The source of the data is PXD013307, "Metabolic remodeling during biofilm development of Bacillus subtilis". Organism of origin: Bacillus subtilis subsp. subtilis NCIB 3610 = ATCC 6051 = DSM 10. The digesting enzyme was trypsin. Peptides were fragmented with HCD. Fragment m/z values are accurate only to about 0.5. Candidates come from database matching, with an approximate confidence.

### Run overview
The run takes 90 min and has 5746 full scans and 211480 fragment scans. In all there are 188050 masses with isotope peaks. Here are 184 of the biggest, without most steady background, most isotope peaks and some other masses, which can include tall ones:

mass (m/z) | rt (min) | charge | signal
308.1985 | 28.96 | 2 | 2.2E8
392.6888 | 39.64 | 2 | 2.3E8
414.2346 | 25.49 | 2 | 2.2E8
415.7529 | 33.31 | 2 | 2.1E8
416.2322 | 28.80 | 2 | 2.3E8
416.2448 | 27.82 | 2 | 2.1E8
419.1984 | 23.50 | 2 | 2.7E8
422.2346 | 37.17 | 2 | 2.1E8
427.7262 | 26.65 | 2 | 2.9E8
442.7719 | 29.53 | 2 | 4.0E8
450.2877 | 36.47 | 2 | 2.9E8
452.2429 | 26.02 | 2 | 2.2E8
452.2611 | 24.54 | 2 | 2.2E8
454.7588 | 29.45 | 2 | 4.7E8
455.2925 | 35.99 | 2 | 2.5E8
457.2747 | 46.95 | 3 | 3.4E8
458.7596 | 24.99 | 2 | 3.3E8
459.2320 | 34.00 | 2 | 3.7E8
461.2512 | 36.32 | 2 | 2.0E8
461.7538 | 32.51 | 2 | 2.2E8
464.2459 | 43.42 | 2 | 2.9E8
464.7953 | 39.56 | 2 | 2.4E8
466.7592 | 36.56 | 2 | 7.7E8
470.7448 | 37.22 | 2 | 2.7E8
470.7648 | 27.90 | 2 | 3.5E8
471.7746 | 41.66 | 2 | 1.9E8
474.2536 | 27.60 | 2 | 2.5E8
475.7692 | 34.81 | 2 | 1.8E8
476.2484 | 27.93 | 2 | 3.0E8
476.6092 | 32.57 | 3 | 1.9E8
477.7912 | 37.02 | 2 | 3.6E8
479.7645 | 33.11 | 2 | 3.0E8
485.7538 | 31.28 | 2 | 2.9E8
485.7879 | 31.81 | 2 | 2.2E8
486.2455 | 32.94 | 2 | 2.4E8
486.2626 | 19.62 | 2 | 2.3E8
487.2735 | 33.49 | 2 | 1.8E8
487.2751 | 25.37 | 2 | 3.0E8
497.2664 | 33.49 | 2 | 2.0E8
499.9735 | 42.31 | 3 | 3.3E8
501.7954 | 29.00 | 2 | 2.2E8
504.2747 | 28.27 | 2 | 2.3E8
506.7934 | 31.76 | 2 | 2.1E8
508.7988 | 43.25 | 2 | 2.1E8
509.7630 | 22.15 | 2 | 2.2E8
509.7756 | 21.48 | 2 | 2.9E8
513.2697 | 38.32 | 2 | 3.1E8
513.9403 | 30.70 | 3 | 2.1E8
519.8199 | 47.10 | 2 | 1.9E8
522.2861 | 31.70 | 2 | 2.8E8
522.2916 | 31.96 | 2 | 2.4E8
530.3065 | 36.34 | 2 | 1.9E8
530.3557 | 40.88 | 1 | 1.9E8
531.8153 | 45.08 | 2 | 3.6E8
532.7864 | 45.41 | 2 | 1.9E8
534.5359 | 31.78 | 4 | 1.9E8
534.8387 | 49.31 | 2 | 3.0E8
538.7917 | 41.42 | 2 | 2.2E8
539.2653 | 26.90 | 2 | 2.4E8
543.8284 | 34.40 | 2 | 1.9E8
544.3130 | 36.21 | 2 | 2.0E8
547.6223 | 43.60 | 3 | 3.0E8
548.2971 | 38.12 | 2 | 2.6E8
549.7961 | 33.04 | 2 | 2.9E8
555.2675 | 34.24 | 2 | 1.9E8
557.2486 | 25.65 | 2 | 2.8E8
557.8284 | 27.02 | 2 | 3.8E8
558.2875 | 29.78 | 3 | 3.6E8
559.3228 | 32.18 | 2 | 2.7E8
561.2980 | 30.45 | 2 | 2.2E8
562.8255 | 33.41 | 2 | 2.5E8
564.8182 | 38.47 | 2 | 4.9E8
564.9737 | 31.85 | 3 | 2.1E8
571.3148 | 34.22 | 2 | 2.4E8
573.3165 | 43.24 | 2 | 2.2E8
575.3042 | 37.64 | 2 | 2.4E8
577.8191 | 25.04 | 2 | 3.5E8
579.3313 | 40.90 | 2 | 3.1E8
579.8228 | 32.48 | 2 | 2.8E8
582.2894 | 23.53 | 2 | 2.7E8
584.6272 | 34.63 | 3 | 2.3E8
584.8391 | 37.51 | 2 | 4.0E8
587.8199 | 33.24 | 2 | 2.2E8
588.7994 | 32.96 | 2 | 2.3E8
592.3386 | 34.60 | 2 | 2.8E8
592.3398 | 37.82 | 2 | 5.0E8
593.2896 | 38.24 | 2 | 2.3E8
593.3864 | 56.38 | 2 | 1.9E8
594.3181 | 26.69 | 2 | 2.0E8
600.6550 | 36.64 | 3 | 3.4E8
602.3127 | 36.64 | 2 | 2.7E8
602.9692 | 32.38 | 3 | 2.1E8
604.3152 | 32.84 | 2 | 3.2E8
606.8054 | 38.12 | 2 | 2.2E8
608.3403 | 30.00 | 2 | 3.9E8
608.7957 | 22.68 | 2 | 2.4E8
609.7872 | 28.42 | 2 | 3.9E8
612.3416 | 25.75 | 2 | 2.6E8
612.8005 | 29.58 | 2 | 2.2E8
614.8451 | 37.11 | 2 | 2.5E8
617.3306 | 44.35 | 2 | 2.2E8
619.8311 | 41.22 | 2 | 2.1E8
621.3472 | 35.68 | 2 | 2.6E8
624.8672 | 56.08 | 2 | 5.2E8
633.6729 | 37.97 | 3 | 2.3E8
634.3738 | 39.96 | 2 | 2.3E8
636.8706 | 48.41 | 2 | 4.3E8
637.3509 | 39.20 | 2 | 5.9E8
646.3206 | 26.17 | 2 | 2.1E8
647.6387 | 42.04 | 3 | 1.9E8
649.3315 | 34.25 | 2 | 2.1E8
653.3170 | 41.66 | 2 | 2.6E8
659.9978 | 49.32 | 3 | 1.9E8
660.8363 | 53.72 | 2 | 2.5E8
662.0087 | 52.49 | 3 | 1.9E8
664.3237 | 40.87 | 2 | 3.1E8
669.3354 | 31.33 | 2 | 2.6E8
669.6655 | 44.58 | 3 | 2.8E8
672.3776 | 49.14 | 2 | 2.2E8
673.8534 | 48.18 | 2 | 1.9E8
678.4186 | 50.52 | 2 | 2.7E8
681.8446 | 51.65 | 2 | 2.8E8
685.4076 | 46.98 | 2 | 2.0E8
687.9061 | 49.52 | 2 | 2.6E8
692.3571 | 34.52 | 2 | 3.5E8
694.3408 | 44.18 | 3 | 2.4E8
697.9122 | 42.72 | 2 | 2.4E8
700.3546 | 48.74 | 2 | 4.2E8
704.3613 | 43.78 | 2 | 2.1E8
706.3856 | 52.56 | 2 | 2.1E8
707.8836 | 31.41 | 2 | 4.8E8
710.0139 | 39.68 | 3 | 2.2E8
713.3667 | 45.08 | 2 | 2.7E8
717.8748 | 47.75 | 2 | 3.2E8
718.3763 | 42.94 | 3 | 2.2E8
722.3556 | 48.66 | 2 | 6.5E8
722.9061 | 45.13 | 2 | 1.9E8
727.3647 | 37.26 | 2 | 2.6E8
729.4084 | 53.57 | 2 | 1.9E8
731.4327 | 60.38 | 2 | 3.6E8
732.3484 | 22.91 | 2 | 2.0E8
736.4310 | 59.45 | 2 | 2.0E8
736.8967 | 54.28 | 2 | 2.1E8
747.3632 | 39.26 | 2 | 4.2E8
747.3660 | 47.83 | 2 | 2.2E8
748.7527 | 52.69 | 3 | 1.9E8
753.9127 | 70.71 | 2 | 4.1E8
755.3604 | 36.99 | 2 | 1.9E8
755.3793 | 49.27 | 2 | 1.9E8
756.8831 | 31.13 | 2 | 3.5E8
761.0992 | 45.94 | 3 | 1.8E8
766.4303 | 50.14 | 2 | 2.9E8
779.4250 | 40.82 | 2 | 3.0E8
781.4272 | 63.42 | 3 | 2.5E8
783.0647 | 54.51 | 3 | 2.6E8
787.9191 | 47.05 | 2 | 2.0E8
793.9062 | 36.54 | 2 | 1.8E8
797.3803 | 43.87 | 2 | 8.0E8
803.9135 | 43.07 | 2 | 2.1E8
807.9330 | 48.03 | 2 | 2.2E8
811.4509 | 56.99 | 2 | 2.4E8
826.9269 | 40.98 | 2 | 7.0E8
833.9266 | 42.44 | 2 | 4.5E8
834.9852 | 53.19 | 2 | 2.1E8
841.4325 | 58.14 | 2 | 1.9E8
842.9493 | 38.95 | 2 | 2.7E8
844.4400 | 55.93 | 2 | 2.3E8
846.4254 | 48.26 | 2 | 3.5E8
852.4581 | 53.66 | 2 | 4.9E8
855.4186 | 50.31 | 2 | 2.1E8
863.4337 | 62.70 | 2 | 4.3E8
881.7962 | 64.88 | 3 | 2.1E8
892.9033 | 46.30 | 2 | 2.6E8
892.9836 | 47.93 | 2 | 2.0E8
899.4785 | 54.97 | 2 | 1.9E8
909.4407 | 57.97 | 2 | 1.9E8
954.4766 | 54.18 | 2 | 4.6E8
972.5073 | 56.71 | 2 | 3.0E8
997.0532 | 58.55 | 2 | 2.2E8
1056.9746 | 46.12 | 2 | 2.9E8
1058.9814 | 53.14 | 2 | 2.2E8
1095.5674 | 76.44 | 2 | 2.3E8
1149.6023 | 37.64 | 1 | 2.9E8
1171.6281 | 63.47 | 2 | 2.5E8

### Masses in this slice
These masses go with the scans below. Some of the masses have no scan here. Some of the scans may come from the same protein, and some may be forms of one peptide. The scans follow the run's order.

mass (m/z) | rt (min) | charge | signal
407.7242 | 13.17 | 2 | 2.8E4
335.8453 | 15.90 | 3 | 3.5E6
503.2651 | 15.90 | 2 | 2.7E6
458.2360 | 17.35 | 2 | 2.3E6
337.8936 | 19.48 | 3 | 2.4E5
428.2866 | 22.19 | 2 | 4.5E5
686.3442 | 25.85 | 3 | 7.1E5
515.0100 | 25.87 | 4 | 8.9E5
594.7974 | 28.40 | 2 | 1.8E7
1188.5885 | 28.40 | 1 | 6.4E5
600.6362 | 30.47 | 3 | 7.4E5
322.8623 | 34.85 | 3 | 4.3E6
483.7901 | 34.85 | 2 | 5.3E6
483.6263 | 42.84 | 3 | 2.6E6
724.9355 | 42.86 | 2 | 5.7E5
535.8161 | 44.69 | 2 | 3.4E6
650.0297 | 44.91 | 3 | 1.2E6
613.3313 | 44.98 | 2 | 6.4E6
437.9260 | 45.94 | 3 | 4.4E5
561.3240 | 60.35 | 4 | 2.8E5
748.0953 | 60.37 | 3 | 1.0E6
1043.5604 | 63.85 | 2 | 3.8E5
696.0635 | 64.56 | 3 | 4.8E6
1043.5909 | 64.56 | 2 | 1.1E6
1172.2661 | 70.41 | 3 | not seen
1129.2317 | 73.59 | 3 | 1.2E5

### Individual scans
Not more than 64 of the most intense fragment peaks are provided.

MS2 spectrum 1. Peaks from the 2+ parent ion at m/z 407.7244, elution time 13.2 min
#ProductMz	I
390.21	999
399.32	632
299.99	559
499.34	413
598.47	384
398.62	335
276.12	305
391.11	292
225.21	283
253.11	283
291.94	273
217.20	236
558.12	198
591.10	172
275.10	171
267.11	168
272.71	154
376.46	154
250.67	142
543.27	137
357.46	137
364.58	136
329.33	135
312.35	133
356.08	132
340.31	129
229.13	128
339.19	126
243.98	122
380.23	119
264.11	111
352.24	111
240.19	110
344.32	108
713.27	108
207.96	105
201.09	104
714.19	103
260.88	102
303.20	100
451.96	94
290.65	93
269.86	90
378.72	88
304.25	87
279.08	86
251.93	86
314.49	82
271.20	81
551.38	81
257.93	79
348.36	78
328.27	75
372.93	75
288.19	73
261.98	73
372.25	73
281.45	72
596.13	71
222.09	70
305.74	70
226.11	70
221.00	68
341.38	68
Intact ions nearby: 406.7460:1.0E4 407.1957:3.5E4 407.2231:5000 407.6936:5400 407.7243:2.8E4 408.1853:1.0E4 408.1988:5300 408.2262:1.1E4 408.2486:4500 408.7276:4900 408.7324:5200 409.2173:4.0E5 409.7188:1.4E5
Interpreted peaks: y2 at 275.10, y4 at 499.34, y5 at 598.47, y5++ at 299.99, y6 at 713.27, y6++ at 357.46, b2 at 217.20, a3 at 288.19, prec-H2O++ at 398.62
Putative peptide: TDVSHKK (very likely)
Source protein: Benzil reductase ((S)-benzoin forming) (yueD, O32099)

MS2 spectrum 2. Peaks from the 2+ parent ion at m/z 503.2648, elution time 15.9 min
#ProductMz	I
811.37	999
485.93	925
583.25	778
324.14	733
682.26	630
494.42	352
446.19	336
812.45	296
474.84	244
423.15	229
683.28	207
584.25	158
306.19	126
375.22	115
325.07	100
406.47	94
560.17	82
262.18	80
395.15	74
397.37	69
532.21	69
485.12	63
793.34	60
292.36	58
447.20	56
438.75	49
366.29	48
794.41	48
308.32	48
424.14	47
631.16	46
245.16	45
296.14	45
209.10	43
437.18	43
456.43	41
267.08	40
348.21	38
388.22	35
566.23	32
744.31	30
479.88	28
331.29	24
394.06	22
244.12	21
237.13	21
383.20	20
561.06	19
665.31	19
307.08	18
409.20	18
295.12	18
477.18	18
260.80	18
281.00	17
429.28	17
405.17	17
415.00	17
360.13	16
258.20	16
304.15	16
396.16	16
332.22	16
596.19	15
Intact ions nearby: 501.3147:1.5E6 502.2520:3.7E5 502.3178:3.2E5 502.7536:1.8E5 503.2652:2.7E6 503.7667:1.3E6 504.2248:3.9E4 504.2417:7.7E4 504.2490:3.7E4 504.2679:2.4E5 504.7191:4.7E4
Interpreted peaks: y2 at 262.18, y3 at 375.22, y4 at 446.19, y5 at 583.25, y6 at 682.26, y7 at 811.37, y7++ at 406.47, y8++ at 474.84, b3 at 324.14, b4 at 423.15, b5 at 560.17, b6 at 631.16, b7 at 744.31, y2-H2O at 244.12, y5-NH3 at 566.23, y7-H2O at 793.34, b3-H2O at 306.19, a3 at 296.14, a4 at 395.15, a5 at 532.21, prec-H2O++ at 494.42, b4 M+1 at 424.14, y4 M+1 at 447.20, b5 M+1 at 561.06, y5 M+1 at 584.25, y6 M+1 at 683.28, y7 M+1 at 812.45
Putative peptide: GHEVHALSR (near certain)
Source protein: Benzil reductase ((S)-benzoin forming) (yueD, O32099)

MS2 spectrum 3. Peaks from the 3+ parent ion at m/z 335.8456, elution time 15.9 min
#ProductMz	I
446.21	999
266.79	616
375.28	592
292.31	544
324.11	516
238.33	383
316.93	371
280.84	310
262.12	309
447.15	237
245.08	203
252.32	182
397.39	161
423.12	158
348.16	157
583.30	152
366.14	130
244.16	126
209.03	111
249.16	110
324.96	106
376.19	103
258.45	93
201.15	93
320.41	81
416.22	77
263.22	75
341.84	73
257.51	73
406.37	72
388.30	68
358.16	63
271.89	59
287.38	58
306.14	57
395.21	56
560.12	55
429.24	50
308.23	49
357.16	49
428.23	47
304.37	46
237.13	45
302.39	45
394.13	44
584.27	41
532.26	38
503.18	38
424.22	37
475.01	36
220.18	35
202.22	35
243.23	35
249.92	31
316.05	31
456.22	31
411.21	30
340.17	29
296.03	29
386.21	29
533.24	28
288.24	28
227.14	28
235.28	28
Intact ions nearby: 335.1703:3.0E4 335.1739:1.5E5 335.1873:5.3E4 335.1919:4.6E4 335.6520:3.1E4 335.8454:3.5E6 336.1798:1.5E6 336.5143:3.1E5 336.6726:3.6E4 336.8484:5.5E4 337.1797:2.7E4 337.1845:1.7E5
Same neutral mass as scan 2, in a different charge state and at about the same time. Recurring here: that scan's b3, b4, y2, y3, y4 and y5.
Interpreted peaks: y2 at 262.12, y3 at 375.28, y4 at 446.21, y5 at 583.30, y5++ at 292.31, y8+++ at 316.93, b3 at 324.11, b4 at 423.12, b5++ at 280.84, y2-H2O at 244.16, y2-NH3 at 245.08, y3-H2O at 357.16, y7-H2O++ at 397.39, b3-H2O at 306.14, y3 M+1 at 376.19, b4 M+1 at 424.22, y4 M+1 at 447.15, y5 M+1 at 584.27
Putative peptide: GHEVHALSR (near certain)
Source protein: Benzil reductase ((S)-benzoin forming) (yueD, O32099)

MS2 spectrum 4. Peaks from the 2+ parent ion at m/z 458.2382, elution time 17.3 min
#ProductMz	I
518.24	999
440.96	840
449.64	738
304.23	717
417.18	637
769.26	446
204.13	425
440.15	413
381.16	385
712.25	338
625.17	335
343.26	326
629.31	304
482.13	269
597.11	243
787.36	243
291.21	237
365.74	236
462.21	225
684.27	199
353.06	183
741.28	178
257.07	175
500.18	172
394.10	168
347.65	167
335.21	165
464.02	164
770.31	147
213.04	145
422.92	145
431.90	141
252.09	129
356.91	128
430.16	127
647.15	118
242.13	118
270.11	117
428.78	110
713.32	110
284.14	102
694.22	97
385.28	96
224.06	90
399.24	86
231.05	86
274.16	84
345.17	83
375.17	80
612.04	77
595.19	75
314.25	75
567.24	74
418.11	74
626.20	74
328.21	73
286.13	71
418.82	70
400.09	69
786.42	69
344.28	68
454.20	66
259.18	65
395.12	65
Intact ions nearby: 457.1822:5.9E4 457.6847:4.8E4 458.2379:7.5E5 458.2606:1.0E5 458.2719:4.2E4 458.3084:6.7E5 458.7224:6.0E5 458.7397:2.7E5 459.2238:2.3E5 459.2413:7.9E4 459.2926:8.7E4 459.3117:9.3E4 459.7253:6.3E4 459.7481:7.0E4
Interpreted peaks: y2 at 204.13, y3 at 291.21, y4 at 454.20, b2 at 304.23, b3 at 375.17, b4 at 462.21, b5 at 625.17, b6 at 712.25, b7 at 769.26, y3-NH3 at 274.16, y6-NH3 at 595.19, b2-H2O at 286.13, b6-H2O at 694.22, y7-H2O or a7 at 741.28, b5 M+1 at 626.20, b6 M+1 at 713.32, b7 M+1 at 770.31
Putative peptide: RFASYSGK (near certain)
Source protein: Benzil reductase ((S)-benzoin forming) (yueD, O32099)

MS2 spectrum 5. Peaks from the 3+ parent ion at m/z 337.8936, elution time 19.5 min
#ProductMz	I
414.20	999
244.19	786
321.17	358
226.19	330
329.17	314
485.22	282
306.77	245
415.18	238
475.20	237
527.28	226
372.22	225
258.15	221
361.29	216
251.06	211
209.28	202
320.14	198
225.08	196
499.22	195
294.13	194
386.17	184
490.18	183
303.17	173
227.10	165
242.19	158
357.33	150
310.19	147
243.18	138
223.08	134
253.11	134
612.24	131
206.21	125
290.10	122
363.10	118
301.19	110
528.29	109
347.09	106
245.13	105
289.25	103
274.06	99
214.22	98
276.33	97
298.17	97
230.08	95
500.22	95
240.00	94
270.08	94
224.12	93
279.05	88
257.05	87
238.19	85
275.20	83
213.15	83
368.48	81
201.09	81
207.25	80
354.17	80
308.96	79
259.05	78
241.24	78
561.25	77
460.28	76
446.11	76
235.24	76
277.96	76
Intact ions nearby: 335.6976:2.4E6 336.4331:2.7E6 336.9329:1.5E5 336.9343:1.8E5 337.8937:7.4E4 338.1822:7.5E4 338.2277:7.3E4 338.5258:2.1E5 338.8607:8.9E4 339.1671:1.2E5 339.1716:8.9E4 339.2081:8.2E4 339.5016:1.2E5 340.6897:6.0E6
Interpreted peaks: y2 at 244.19, y3 at 372.22, y4 at 485.22, b2 at 258.15, b4 at 414.20, b5 at 527.28, b6++ at 321.17, y2-H2O at 226.19, y3-H2O at 354.17, a2 at 230.08, a3 at 329.17, b4 M+1 at 415.18
Putative peptide: RTVGIIKPK (likely)
Source protein: Transcriptional dual regulator GltC (gltC, P20668), if the peptide is right

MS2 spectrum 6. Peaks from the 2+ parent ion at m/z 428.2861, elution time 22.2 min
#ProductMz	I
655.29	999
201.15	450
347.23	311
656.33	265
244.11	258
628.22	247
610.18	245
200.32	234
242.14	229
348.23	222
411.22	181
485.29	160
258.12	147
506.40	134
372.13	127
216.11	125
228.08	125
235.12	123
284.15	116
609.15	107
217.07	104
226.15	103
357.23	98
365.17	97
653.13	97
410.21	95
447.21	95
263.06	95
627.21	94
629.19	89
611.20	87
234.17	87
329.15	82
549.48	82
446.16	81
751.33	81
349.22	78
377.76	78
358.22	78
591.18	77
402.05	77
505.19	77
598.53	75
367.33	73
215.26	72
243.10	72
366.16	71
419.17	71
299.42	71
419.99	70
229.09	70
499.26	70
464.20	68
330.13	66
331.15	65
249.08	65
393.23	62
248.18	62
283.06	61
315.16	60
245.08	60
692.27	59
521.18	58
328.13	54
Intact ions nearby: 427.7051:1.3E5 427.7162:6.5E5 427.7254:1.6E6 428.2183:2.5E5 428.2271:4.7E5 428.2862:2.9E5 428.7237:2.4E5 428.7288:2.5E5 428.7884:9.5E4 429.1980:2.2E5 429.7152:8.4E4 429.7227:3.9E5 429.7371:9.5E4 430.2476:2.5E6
Interpreted peaks: y2 at 244.11, y3 at 372.13, y4 at 485.29, y5 at 598.53, y6 at 655.29, y7++ at 377.76, b2 at 201.15, b3 at 258.12, y2-H2O at 226.15, y6 M+1 at 656.33
Putative peptide: TVGIIKPK (near certain)
Source protein: Transcriptional dual regulator GltC (gltC, P20668)

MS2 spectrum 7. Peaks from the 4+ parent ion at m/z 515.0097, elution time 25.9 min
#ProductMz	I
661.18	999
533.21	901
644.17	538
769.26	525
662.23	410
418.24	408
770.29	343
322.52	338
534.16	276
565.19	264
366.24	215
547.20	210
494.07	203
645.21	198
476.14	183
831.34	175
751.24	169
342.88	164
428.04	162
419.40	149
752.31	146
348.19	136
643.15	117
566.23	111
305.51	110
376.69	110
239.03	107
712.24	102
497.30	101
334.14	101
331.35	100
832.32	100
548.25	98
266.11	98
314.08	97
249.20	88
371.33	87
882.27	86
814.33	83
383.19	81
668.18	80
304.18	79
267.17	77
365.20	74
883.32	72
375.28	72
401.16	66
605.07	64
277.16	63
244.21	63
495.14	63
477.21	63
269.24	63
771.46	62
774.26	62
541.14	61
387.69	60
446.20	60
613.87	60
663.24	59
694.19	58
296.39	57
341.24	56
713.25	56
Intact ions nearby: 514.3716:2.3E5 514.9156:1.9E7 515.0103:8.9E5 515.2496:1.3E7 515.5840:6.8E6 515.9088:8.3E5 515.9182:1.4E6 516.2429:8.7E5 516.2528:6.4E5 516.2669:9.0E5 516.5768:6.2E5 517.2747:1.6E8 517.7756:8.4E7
Interpreted peaks: y3 at 375.28, y4 at 446.20, y5 at 533.21, y6 at 661.18, y6++ at 331.35, y8 at 831.34, y10++ at 541.14, b3 at 366.24, b11++ at 613.87, y8-NH3 at 814.33, a2 at 239.03, y5 M+1 at 534.16, y6 M+1 at 662.23, y8 M+1 at 832.32
Putative peptide: EHVSEAADHLHVAQSAISR (near certain)
Source protein: Transcriptional dual regulator GltC (gltC, P20668)

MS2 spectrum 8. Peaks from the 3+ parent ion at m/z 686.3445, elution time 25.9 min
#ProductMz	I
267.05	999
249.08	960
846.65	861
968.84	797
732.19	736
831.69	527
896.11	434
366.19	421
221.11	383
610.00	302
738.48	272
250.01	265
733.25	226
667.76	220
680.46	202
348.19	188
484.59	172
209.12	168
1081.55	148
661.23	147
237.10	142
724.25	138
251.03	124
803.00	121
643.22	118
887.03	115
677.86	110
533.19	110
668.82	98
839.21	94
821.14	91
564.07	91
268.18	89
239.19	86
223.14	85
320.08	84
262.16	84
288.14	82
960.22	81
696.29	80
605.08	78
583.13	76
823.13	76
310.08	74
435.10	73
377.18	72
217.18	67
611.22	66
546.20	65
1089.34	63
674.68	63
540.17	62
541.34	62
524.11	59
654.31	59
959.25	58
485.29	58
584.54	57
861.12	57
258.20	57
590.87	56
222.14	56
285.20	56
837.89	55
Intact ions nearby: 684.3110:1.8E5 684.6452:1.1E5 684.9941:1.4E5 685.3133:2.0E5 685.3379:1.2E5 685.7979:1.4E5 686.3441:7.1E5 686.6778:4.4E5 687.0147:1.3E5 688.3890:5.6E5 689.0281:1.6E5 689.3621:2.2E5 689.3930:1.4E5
Same neutral mass as scan 7, at another charge and at about the same time. The peaks in common include scan 7's b3, y5, y6, y8 and y10++.
Interpreted peaks: y2 at 262.16, y5 at 533.19, y6 at 661.23, y7 at 732.19, y8 at 831.69, y9++ at 484.59, y10 at 1081.55, y10++ at 541.34, y11++ at 610.00, y12++ at 667.76, y14++ at 738.48, y15++ at 803.00, y16++ at 846.65, y17++ at 896.11, b2 at 267.05, b3 at 366.19, b7 at 724.25, b8 at 839.21, b10 at 1089.34, y17-H2O++ at 887.03, b2-H2O at 249.08, b3-H2O at 348.19, b4-H2O at 435.10, b12-H2O++ at 654.31, a7 at 696.29, prec-H2O+++ at 680.46, y7 M+1 at 733.25
Putative peptide: EHVSEAADHLHVAQSAISR (near certain)
Source protein: Transcriptional dual regulator GltC (gltC, P20668)

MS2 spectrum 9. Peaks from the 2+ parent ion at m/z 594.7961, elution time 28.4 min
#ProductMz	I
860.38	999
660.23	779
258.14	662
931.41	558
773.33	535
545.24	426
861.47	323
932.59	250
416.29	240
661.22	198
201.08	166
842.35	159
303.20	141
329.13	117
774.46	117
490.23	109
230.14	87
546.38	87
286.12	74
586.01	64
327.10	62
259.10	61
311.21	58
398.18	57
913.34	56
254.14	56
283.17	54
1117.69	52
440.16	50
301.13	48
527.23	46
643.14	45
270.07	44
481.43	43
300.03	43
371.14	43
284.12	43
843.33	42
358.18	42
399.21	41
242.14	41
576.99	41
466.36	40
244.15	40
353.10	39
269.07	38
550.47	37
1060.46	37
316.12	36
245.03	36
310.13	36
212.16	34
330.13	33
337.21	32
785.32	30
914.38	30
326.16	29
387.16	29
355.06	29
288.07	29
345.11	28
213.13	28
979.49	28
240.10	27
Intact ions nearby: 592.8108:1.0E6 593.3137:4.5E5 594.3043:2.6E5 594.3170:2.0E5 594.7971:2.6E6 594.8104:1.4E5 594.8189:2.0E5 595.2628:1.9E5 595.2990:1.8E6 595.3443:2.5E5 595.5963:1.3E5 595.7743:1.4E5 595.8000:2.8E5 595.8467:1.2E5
Interpreted peaks: y2 at 303.20, y3 at 416.29, y4 at 545.24, y5 at 660.23, y7 at 860.38, y8 at 931.41, y8++ at 466.36, y9 at 1060.46, b3 at 258.14, b4 at 329.13, y2-NH3 at 286.12, y4-H2O at 527.23, y7-H2O at 842.35, b3-H2O at 240.10, b4-H2O at 311.21, a3 at 230.14, a4 at 301.13, y6 or b8 at 773.33, y4 M+1 at 546.38, y5 M+1 at 661.22, y7 M+1 at 861.47, y8 M+1 at 932.59
Putative peptide: AGEASLDELQR (near certain)
Source protein: Benzil reductase ((S)-benzoin forming) (yueD, O32099)

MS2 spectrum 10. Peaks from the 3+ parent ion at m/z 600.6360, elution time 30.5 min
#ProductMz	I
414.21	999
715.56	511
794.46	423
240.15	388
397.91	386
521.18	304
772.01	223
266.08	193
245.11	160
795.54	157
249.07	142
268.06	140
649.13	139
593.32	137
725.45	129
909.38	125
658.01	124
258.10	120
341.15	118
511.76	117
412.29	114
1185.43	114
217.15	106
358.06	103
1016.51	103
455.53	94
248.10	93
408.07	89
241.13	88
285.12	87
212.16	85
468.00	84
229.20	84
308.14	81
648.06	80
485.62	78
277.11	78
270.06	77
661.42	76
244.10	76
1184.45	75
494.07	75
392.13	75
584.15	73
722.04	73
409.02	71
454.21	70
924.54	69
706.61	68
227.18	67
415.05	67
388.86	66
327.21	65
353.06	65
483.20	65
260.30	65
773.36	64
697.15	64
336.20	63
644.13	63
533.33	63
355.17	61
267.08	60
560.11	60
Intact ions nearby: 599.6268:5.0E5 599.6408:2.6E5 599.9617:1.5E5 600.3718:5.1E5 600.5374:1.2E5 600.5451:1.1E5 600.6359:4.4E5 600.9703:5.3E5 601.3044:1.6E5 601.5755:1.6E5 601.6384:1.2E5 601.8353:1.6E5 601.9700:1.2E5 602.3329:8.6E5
Interpreted peaks: y5 at 560.11, y7 at 794.46, y7++ at 397.91, y8 at 909.38, y8++ at 455.53, y9++ at 511.76, y10 at 1185.43, y10++ at 593.32, y11++ at 658.01, y12++ at 715.56, y13++ at 772.01, b2 at 258.10, b5++ at 308.14, y2-NH3 at 229.20, y7-H2O++ at 388.86, b2-H2O at 240.15, b3-H2O at 353.06, y7 M+1 at 795.54
Putative peptide: EQIDEYLDPHRGTVK (near certain)
Source protein: Transcriptional dual regulator GltC (gltC, P20668)

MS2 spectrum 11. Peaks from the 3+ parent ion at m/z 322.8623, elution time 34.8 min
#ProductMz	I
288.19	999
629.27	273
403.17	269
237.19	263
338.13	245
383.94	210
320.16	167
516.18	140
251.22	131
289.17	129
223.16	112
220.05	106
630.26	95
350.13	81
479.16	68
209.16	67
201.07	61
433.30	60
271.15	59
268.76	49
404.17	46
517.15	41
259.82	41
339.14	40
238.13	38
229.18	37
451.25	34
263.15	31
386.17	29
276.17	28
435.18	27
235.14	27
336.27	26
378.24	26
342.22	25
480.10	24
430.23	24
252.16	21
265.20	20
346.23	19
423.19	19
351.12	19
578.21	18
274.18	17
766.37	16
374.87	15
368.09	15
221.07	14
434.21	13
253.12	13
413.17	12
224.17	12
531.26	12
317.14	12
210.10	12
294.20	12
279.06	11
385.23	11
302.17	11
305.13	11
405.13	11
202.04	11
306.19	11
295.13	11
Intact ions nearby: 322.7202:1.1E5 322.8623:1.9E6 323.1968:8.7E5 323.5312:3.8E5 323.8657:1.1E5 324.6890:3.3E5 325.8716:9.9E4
Interpreted peaks: y2 at 288.19, y3 at 403.17, y4 at 516.18, y5 at 629.27, y6++ at 383.94, b2 at 201.07, b3 at 338.13, b4 at 451.25, y2-NH3 at 271.15, y3-NH3 at 386.17, b3-H2O at 320.16, y3 M+1 at 404.17, y4 M+1 at 517.15, y5 M+1 at 630.26
Putative peptide: TVHLIDLR (near certain)
Source protein: Transcriptional dual regulator GltC (gltC, P20668)

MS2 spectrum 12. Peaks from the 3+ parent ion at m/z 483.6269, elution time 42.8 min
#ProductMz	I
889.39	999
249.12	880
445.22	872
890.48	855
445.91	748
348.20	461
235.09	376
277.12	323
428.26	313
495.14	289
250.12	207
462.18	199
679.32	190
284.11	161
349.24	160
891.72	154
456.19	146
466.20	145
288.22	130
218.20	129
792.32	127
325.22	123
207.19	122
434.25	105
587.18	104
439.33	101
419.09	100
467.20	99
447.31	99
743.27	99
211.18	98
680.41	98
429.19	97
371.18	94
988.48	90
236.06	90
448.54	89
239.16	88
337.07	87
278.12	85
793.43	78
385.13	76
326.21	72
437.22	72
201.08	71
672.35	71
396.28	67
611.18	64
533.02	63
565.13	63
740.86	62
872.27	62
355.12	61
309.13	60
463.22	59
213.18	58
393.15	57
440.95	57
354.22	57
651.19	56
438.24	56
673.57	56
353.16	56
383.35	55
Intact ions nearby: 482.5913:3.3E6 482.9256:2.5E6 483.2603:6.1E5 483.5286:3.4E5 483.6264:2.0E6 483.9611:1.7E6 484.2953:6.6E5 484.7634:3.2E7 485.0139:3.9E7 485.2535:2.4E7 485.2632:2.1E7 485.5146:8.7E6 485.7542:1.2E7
Interpreted peaks: y2 at 218.20, y4 at 428.26, y6 at 679.32, y7 at 792.32, y8 at 889.39, y8++ at 445.22, y9 at 988.48, y9++ at 495.14, y11++ at 587.18, b2 at 277.12, b3 at 348.20, y2-NH3 at 201.08, a2 at 249.12, y4 M+1 at 429.19, y6 M+1 at 680.41, y7 M+1 at 793.43
Putative peptide: IYALVPLNHPLAK (near certain)
Source protein: Transcriptional dual regulator GltC (gltC, P20668)

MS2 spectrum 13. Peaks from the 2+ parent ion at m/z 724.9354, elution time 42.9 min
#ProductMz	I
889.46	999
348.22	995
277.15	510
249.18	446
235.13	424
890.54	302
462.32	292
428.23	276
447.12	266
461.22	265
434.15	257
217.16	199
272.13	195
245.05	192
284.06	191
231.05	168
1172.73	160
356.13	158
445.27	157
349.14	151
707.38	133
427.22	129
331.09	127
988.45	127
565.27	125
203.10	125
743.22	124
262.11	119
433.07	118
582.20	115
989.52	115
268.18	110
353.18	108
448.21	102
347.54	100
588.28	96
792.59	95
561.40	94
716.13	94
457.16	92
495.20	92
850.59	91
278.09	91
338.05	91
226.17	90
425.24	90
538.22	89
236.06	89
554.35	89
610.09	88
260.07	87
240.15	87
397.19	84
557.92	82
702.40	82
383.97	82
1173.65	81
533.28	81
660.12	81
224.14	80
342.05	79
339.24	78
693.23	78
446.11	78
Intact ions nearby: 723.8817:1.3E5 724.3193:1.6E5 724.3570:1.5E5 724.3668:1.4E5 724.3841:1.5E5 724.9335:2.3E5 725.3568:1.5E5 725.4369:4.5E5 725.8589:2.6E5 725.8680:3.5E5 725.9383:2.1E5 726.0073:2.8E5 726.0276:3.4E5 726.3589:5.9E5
Same neutral mass as scan 12, in a different charge state and at about the same time. Recurring here: scan 12's b2, b3, y4, y8, y8++ and y9.
Interpreted peaks: y3 at 331.09, y4 at 428.23, y5 at 565.27, y8 at 889.46, y8++ at 445.27, y9 at 988.45, y11 at 1172.73, b2 at 277.15, b3 at 348.22, b4 at 461.22, a2 at 249.18, prec-H2O++ at 716.13, y8 M+1 at 890.54, y11 M+1 at 1173.65
Putative peptide: IYALVPLNHPLAK (near certain)
Source protein: Transcriptional dual regulator GltC (gltC, P20668)

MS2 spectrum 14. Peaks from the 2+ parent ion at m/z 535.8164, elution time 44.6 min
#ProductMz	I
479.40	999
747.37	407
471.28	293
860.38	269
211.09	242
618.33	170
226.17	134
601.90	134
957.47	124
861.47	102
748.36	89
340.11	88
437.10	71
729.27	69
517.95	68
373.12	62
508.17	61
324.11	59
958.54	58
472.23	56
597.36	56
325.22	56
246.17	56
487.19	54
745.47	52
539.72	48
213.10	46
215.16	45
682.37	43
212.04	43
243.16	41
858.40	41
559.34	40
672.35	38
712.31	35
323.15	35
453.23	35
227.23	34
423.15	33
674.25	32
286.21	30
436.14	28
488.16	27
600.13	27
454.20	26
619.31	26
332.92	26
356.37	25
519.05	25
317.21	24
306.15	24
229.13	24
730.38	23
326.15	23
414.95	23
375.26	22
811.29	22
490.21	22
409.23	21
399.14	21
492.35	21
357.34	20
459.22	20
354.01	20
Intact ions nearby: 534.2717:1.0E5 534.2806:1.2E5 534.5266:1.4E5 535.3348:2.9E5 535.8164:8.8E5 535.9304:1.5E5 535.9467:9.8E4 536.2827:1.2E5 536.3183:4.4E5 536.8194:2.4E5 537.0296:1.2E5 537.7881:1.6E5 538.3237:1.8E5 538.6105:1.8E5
Interpreted peaks: y2 at 246.17, y4 at 471.28, y5 at 618.33, y6 at 747.37, y7 at 860.38, y8 at 957.47, y8++ at 479.40, b2 at 211.09, b3 at 324.11, b4 at 453.23, y2-NH3 at 229.13, y6-H2O at 729.27, b3-H2O at 306.15, y4 M+1 at 472.23, y5 M+1 at 619.31, y6 M+1 at 748.36, y7 M+1 at 861.47, y8 M+1 at 958.54
Putative peptide: IPIEFPQVK (near certain)
Source protein: Transcriptional dual regulator GltC (gltC, P20668)

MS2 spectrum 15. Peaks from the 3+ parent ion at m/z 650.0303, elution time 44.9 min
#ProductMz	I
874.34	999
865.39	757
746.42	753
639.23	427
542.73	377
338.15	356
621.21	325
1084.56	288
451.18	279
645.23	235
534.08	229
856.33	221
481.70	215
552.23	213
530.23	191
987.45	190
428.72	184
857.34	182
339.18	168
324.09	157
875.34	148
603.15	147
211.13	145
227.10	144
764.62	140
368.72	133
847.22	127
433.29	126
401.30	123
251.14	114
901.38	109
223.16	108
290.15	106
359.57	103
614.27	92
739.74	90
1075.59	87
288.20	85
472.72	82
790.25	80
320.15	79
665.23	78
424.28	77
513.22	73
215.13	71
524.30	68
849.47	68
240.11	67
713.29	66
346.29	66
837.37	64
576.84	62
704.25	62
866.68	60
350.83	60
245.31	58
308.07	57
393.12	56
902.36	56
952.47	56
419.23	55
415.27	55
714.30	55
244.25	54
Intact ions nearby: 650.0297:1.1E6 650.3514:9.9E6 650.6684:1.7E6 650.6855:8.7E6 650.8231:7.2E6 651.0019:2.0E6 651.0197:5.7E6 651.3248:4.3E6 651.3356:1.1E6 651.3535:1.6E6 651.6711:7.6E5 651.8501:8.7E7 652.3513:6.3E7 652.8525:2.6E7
Interpreted peaks: y4 at 513.22, y5 at 614.27, y6 at 713.29, y8 at 901.38, y14++ at 764.62, y16++ at 849.47, b2 at 251.14, b3 at 308.07, b10++ at 524.30, b3-H2O at 290.15, a2 at 223.16, y8 M+1 at 902.36
Putative peptide: YSGITLINNAGMVTPIKR (very likely)
Source protein: Benzil reductase ((S)-benzoin forming) (yueD, O32099)

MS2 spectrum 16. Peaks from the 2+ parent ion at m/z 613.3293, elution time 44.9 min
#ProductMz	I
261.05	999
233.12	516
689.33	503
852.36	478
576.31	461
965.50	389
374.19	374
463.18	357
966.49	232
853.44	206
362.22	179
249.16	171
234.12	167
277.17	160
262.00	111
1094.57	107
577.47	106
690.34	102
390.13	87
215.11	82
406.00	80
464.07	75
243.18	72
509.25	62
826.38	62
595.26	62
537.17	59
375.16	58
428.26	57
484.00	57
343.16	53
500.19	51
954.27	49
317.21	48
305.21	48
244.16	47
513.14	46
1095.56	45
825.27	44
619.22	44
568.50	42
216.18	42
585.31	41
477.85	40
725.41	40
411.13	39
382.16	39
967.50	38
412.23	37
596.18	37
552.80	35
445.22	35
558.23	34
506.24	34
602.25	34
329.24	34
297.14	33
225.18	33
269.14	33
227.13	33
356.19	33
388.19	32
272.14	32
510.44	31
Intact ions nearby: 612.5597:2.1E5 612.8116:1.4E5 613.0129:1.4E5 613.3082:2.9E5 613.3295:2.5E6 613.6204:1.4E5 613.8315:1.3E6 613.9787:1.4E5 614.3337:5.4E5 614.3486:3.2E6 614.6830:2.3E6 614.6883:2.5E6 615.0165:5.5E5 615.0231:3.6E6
Interpreted peaks: y2 at 234.12, y3 at 305.21, y4 at 362.22, y5 at 463.18, y6 at 576.31, y7 at 689.33, y8 at 852.36, y9 at 965.50, y10 at 1094.57, b2 at 261.05, b3 at 374.19, b4 at 537.17, y5-H2O at 445.22, y6-H2O at 558.23, b2-H2O at 243.18, b3-H2O at 356.19, a2 at 233.12, a4 at 509.25, b3 M+1 at 375.16, y5 M+1 at 464.07, y6 M+1 at 577.47, y7 M+1 at 690.34, y8 M+1 at 853.44, y9 M+1 at 966.49, y10 M+1 at 1095.56
Putative peptide: MELYIITGASK (near certain)
Source protein: Benzil reductase ((S)-benzoin forming) (yueD, O32099)

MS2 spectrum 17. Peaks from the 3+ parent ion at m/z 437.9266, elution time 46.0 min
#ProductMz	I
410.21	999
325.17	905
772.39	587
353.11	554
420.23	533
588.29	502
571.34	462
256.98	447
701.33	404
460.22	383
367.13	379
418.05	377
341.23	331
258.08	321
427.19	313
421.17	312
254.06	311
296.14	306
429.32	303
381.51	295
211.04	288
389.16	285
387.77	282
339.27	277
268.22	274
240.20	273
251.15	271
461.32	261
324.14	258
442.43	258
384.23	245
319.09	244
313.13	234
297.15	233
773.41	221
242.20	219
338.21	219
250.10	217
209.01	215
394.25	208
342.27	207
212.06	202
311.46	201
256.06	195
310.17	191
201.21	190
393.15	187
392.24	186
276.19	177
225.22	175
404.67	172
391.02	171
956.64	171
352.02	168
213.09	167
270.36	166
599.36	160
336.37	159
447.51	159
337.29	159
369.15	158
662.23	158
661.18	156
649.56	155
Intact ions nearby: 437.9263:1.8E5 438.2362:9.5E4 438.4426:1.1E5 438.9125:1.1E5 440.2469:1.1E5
Interpreted peaks: y2 at 276.19, y3 at 389.16, y4 at 460.22, y5 at 588.29, y6 at 701.33, y7 at 772.39, y9 at 956.64, y11++ at 571.34, b5 at 427.19, y7 M+1 at 773.41
Putative peptide: GLGQAIALQALEK (near certain)
Source protein: Benzil reductase ((S)-benzoin forming) (yueD, O32099)

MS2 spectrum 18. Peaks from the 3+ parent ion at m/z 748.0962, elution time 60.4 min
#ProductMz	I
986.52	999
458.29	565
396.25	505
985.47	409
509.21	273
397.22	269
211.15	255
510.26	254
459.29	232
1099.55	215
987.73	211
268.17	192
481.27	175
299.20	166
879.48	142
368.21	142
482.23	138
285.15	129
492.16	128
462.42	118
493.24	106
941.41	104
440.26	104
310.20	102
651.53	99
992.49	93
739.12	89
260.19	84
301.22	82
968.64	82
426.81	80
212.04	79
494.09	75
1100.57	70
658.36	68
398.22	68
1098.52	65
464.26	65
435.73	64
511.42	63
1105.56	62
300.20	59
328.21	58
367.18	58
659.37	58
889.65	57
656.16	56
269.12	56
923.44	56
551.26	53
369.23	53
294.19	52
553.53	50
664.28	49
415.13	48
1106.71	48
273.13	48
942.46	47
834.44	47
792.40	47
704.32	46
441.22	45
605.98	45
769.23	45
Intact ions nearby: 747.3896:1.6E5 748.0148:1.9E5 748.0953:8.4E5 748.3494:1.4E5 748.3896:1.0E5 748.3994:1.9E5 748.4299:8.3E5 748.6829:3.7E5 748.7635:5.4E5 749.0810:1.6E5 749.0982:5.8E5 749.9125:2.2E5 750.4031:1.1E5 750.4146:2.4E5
Interpreted peaks: y4 at 551.26, y5 at 664.28, y6 at 792.40, y7 at 879.48, y7++ at 440.26, y8 at 992.49, y9 at 1105.56, y9++ at 553.53, y11++ at 651.53, y12+++ at 458.29, y13+++ at 492.16, b2 at 301.22, b5 at 656.16, b6 at 769.23, b7++ at 435.73, b8 at 941.41, y2-H2O at 285.15, b8-H2O at 923.44, a2 at 273.13, b8 M+1 at 942.46, y9 M+1 at 1106.71
Putative peptide: HYQLNLTAPVLLSQLFTKR (near certain)
Source protein: Benzil reductase ((S)-benzoin forming) (yueD, O32099)

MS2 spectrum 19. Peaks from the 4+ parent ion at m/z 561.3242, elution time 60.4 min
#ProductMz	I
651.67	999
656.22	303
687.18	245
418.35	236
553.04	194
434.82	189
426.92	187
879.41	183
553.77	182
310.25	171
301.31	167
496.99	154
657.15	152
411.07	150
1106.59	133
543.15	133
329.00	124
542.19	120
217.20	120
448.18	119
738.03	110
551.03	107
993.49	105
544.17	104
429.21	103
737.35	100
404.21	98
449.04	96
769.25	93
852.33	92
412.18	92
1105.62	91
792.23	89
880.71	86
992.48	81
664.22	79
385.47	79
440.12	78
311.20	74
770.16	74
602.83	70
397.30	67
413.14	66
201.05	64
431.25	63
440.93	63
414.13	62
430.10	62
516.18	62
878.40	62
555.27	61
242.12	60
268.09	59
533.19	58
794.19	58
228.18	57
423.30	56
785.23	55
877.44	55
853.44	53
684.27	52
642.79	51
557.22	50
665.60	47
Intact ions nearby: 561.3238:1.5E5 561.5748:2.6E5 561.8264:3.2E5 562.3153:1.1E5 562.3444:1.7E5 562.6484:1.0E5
The same neutral mass as scan 18, at another charge and at about the same time. The peaks in common include scan 18's y4, y5, y6, y7, y8, y9, y9++ and y11++.
Interpreted peaks: y3 at 404.21, y4 at 551.03, y5 at 664.22, y6 at 792.23, y7 at 879.41, y8 at 992.48, y8++ at 496.99, y9 at 1105.62, y9++ at 553.77, y10++ at 602.83, y11++ at 651.67, y11+++ at 434.82, y12++ at 687.18, y13++ at 737.35, y14++ at 794.19, b3 at 429.21, b4 at 542.19, b5 at 656.22, b6 at 769.25, y4-H2O at 533.19, b3-H2O at 411.07, b7-H2O at 852.33, b5 M+1 at 657.15
Putative peptide: HYQLNLTAPVLLSQLFTKR (near certain)
Source protein: Benzil reductase ((S)-benzoin forming) (yueD, O32099)

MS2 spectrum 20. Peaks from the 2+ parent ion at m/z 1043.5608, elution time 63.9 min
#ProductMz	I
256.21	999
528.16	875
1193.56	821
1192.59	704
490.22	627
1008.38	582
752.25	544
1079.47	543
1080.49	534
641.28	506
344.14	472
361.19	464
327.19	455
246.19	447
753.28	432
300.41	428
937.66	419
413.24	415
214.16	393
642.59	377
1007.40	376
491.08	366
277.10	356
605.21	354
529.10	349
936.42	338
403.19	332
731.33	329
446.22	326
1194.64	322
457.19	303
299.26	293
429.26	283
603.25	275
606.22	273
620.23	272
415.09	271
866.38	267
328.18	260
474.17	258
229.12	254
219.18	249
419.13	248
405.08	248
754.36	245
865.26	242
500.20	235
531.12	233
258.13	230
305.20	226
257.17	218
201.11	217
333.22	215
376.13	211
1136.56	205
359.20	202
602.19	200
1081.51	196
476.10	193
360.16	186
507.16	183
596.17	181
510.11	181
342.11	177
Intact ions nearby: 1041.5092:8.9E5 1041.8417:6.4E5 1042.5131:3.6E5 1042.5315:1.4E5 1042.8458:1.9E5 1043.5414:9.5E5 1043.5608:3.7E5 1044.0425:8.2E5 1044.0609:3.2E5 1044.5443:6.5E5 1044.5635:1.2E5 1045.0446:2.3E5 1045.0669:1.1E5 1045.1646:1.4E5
Interpreted peaks: y3 at 305.20, y6 at 620.23, y10 at 1079.47, b2 at 229.12, b3 at 344.14, b4 at 457.19, b5 at 528.16, b6 at 641.28, b10 at 1007.40, y6-H2O at 602.19, y6-NH3 at 603.25, b5-H2O at 510.11, a2 at 201.11, a4 at 429.26, a5 at 500.20, b5 M+1 at 529.10
Putative peptide: DIDLALLGPVPTNFSDITGK (very likely)
Source protein: Transcriptional dual regulator GltC (gltC, P20668)

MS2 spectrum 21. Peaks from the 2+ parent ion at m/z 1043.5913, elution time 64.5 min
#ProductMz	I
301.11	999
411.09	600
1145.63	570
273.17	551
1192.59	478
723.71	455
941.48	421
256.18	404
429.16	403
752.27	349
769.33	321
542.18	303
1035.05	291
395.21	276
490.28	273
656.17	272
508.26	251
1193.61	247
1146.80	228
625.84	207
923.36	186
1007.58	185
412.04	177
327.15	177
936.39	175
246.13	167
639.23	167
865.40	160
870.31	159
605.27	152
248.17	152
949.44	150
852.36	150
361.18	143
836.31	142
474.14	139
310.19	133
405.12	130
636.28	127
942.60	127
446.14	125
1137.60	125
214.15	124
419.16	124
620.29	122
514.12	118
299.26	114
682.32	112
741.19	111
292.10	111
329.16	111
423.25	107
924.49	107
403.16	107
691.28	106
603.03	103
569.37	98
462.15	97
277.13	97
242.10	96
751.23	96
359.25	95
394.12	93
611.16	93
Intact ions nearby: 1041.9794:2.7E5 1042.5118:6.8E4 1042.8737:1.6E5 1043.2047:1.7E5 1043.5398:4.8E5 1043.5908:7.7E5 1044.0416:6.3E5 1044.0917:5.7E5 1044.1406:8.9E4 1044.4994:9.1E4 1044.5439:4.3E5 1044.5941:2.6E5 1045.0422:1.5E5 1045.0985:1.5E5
Against scan 18, this peptide measures about 156.10 Da lighter. Shared peaks include scan 18's b2, b5, b6 and b8. Shifted by that mass: scan 18's y4 to 395.21 (y3 here), y5 to 508.26 (y4 here), y6 to 636.28 (y5 here), y8 to 836.31 (y7 here), y9 to 949.44 (y8 here).
Interpreted peaks: y2 at 248.17, y3 at 395.21, y4 at 508.26, y5 at 636.28, y7 at 836.31, y8 at 949.44, y10 at 1145.63, b2 at 301.11, b3 at 429.16, b4 at 542.18, b5 at 656.17, b6 at 769.33, b7 at 870.31, b8 at 941.48, b10 at 1137.60, y4-H2O at 490.28, b3-H2O at 411.09, b5-NH3 at 639.23, b6-NH3 at 752.27, b7-H2O at 852.36, b8-H2O at 923.36, a2 at 273.17, b8 M+1 at 942.60, y10 M+1 at 1146.80
Putative peptide: HYQLNLTAPVLLSQLFTK (near certain)
Source protein: Benzil reductase ((S)-benzoin forming) (yueD, O32099)

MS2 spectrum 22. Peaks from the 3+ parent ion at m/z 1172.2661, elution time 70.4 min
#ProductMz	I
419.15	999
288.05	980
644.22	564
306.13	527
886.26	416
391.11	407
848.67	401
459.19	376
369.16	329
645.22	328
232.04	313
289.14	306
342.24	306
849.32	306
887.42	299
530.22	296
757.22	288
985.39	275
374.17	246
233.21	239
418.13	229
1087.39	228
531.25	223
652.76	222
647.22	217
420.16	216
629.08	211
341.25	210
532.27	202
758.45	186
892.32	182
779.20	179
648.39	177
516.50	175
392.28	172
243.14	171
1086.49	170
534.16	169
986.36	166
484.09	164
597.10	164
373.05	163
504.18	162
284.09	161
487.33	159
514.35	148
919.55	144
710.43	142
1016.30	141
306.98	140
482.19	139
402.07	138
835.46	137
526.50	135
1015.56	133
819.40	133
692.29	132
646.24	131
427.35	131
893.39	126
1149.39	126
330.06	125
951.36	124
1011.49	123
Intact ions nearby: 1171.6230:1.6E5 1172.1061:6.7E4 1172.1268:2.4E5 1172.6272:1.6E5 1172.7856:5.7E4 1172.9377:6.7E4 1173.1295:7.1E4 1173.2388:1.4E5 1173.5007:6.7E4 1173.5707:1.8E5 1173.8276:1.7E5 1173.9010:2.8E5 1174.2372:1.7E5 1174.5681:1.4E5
Interpreted peaks: y6 at 692.29, y7 at 779.20, y8 at 892.32, b6++ at 369.16, b7 at 849.32, y8 M+1 at 893.39
Putative peptide: KLTQHQIDLINLEEAEQQFETLLSSIDSDR with an M+1 precursor (toss-up)
Source protein: Benzil reductase ((S)-benzoin forming) (yueD, O32099), if the peptide is right

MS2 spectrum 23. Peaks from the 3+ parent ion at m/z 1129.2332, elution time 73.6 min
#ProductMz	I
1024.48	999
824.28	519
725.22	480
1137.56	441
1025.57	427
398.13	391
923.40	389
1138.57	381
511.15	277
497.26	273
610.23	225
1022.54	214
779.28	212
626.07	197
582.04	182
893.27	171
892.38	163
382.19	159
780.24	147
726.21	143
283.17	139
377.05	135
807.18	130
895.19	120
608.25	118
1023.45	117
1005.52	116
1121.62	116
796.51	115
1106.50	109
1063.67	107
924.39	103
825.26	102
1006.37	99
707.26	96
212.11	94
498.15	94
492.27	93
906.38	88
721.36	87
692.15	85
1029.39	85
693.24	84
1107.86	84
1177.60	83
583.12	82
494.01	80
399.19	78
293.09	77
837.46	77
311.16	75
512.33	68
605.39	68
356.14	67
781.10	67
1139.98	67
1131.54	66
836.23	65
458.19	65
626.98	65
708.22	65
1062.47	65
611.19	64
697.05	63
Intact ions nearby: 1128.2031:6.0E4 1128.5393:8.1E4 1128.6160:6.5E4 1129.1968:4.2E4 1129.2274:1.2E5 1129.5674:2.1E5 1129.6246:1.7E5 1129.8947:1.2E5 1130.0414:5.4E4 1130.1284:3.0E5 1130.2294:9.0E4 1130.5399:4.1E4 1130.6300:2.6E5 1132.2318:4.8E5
Interpreted peaks: y3 at 377.05, y4 at 492.27, y5 at 605.39, y6 at 692.15, y7 at 779.28, y8 at 892.38, y9 at 1005.52, y10 at 1106.50, b5 at 608.25, b6 at 721.36, b7 at 836.23, b9 at 1062.47, b19-H2O++ at 1131.54
Putative peptide: LTQHQIDLINLEEAEQQFETLLSSIDSDR (very likely)
Source protein: Benzil reductase ((S)-benzoin forming) (yueD, O32099)

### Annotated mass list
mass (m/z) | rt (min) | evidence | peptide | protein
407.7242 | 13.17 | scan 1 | TDVSHKK | yueD
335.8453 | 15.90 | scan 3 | GHEVHALSR | yueD
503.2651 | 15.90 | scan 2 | GHEVHALSR | yueD
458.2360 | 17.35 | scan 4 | RFASYSGK | yueD
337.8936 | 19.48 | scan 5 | RTVGIIKPK (uncertain) | gltC, if the peptide is right
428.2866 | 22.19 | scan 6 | TVGIIKPK | gltC
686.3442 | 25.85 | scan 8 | EHVSEAADHLHVAQSAISR | gltC
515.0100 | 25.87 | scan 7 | EHVSEAADHLHVAQSAISR | gltC
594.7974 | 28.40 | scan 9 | AGEASLDELQR | yueD
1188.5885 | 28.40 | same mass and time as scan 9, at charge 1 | AGEASLDELQR | yueD
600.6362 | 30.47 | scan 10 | EQIDEYLDPHRGTVK | gltC
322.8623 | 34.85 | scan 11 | TVHLIDLR | gltC
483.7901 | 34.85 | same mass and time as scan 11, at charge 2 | TVHLIDLR | gltC
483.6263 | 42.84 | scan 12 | IYALVPLNHPLAK | gltC
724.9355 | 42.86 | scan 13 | IYALVPLNHPLAK | gltC
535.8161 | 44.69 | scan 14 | IPIEFPQVK | gltC
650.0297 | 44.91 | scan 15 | YSGITLINNAGMVTPIKR | yueD
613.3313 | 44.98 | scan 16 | MELYIITGASK | yueD
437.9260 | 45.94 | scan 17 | GLGQAIALQALEK | yueD
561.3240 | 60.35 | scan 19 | HYQLNLTAPVLLSQLFTKR | yueD
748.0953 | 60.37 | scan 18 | HYQLNLTAPVLLSQLFTKR | yueD
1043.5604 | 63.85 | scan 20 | DIDLALLGPVPTNFSDITGK | gltC
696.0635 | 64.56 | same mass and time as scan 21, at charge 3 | HYQLNLTAPVLLSQLFTK | yueD
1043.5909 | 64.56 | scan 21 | HYQLNLTAPVLLSQLFTK | yueD
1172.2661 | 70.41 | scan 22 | KLTQHQIDLINLEEAEQQFETLLSSIDSDR with an M+1 precursor (only a guess) | yueD, if the peptide is right
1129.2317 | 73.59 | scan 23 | LTQHQIDLINLEEAEQQFETLLSSIDSDR | yueD

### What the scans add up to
- Scans 1, 2, 3, 4, 9, 15, 16, 17, 18, 19, 21 and 23: 10 peptides of Benzil reductase ((S)-benzoin forming) (yueD, O32099). These scans cover residues 1-33 and 36-126 of its 243 residues. Scan 22 may belong here too.
- Scans 6, 7, 8, 10, 11, 12, 13, 14 and 20: 7 peptides of Transcriptional dual regulator GltC (gltC, P20668). These scans cover residues 16-34, 80-94, 140-159, 166-178, 181-188, 257-265 and 267-274 of its 300 residues. Scan 5 may belong here too.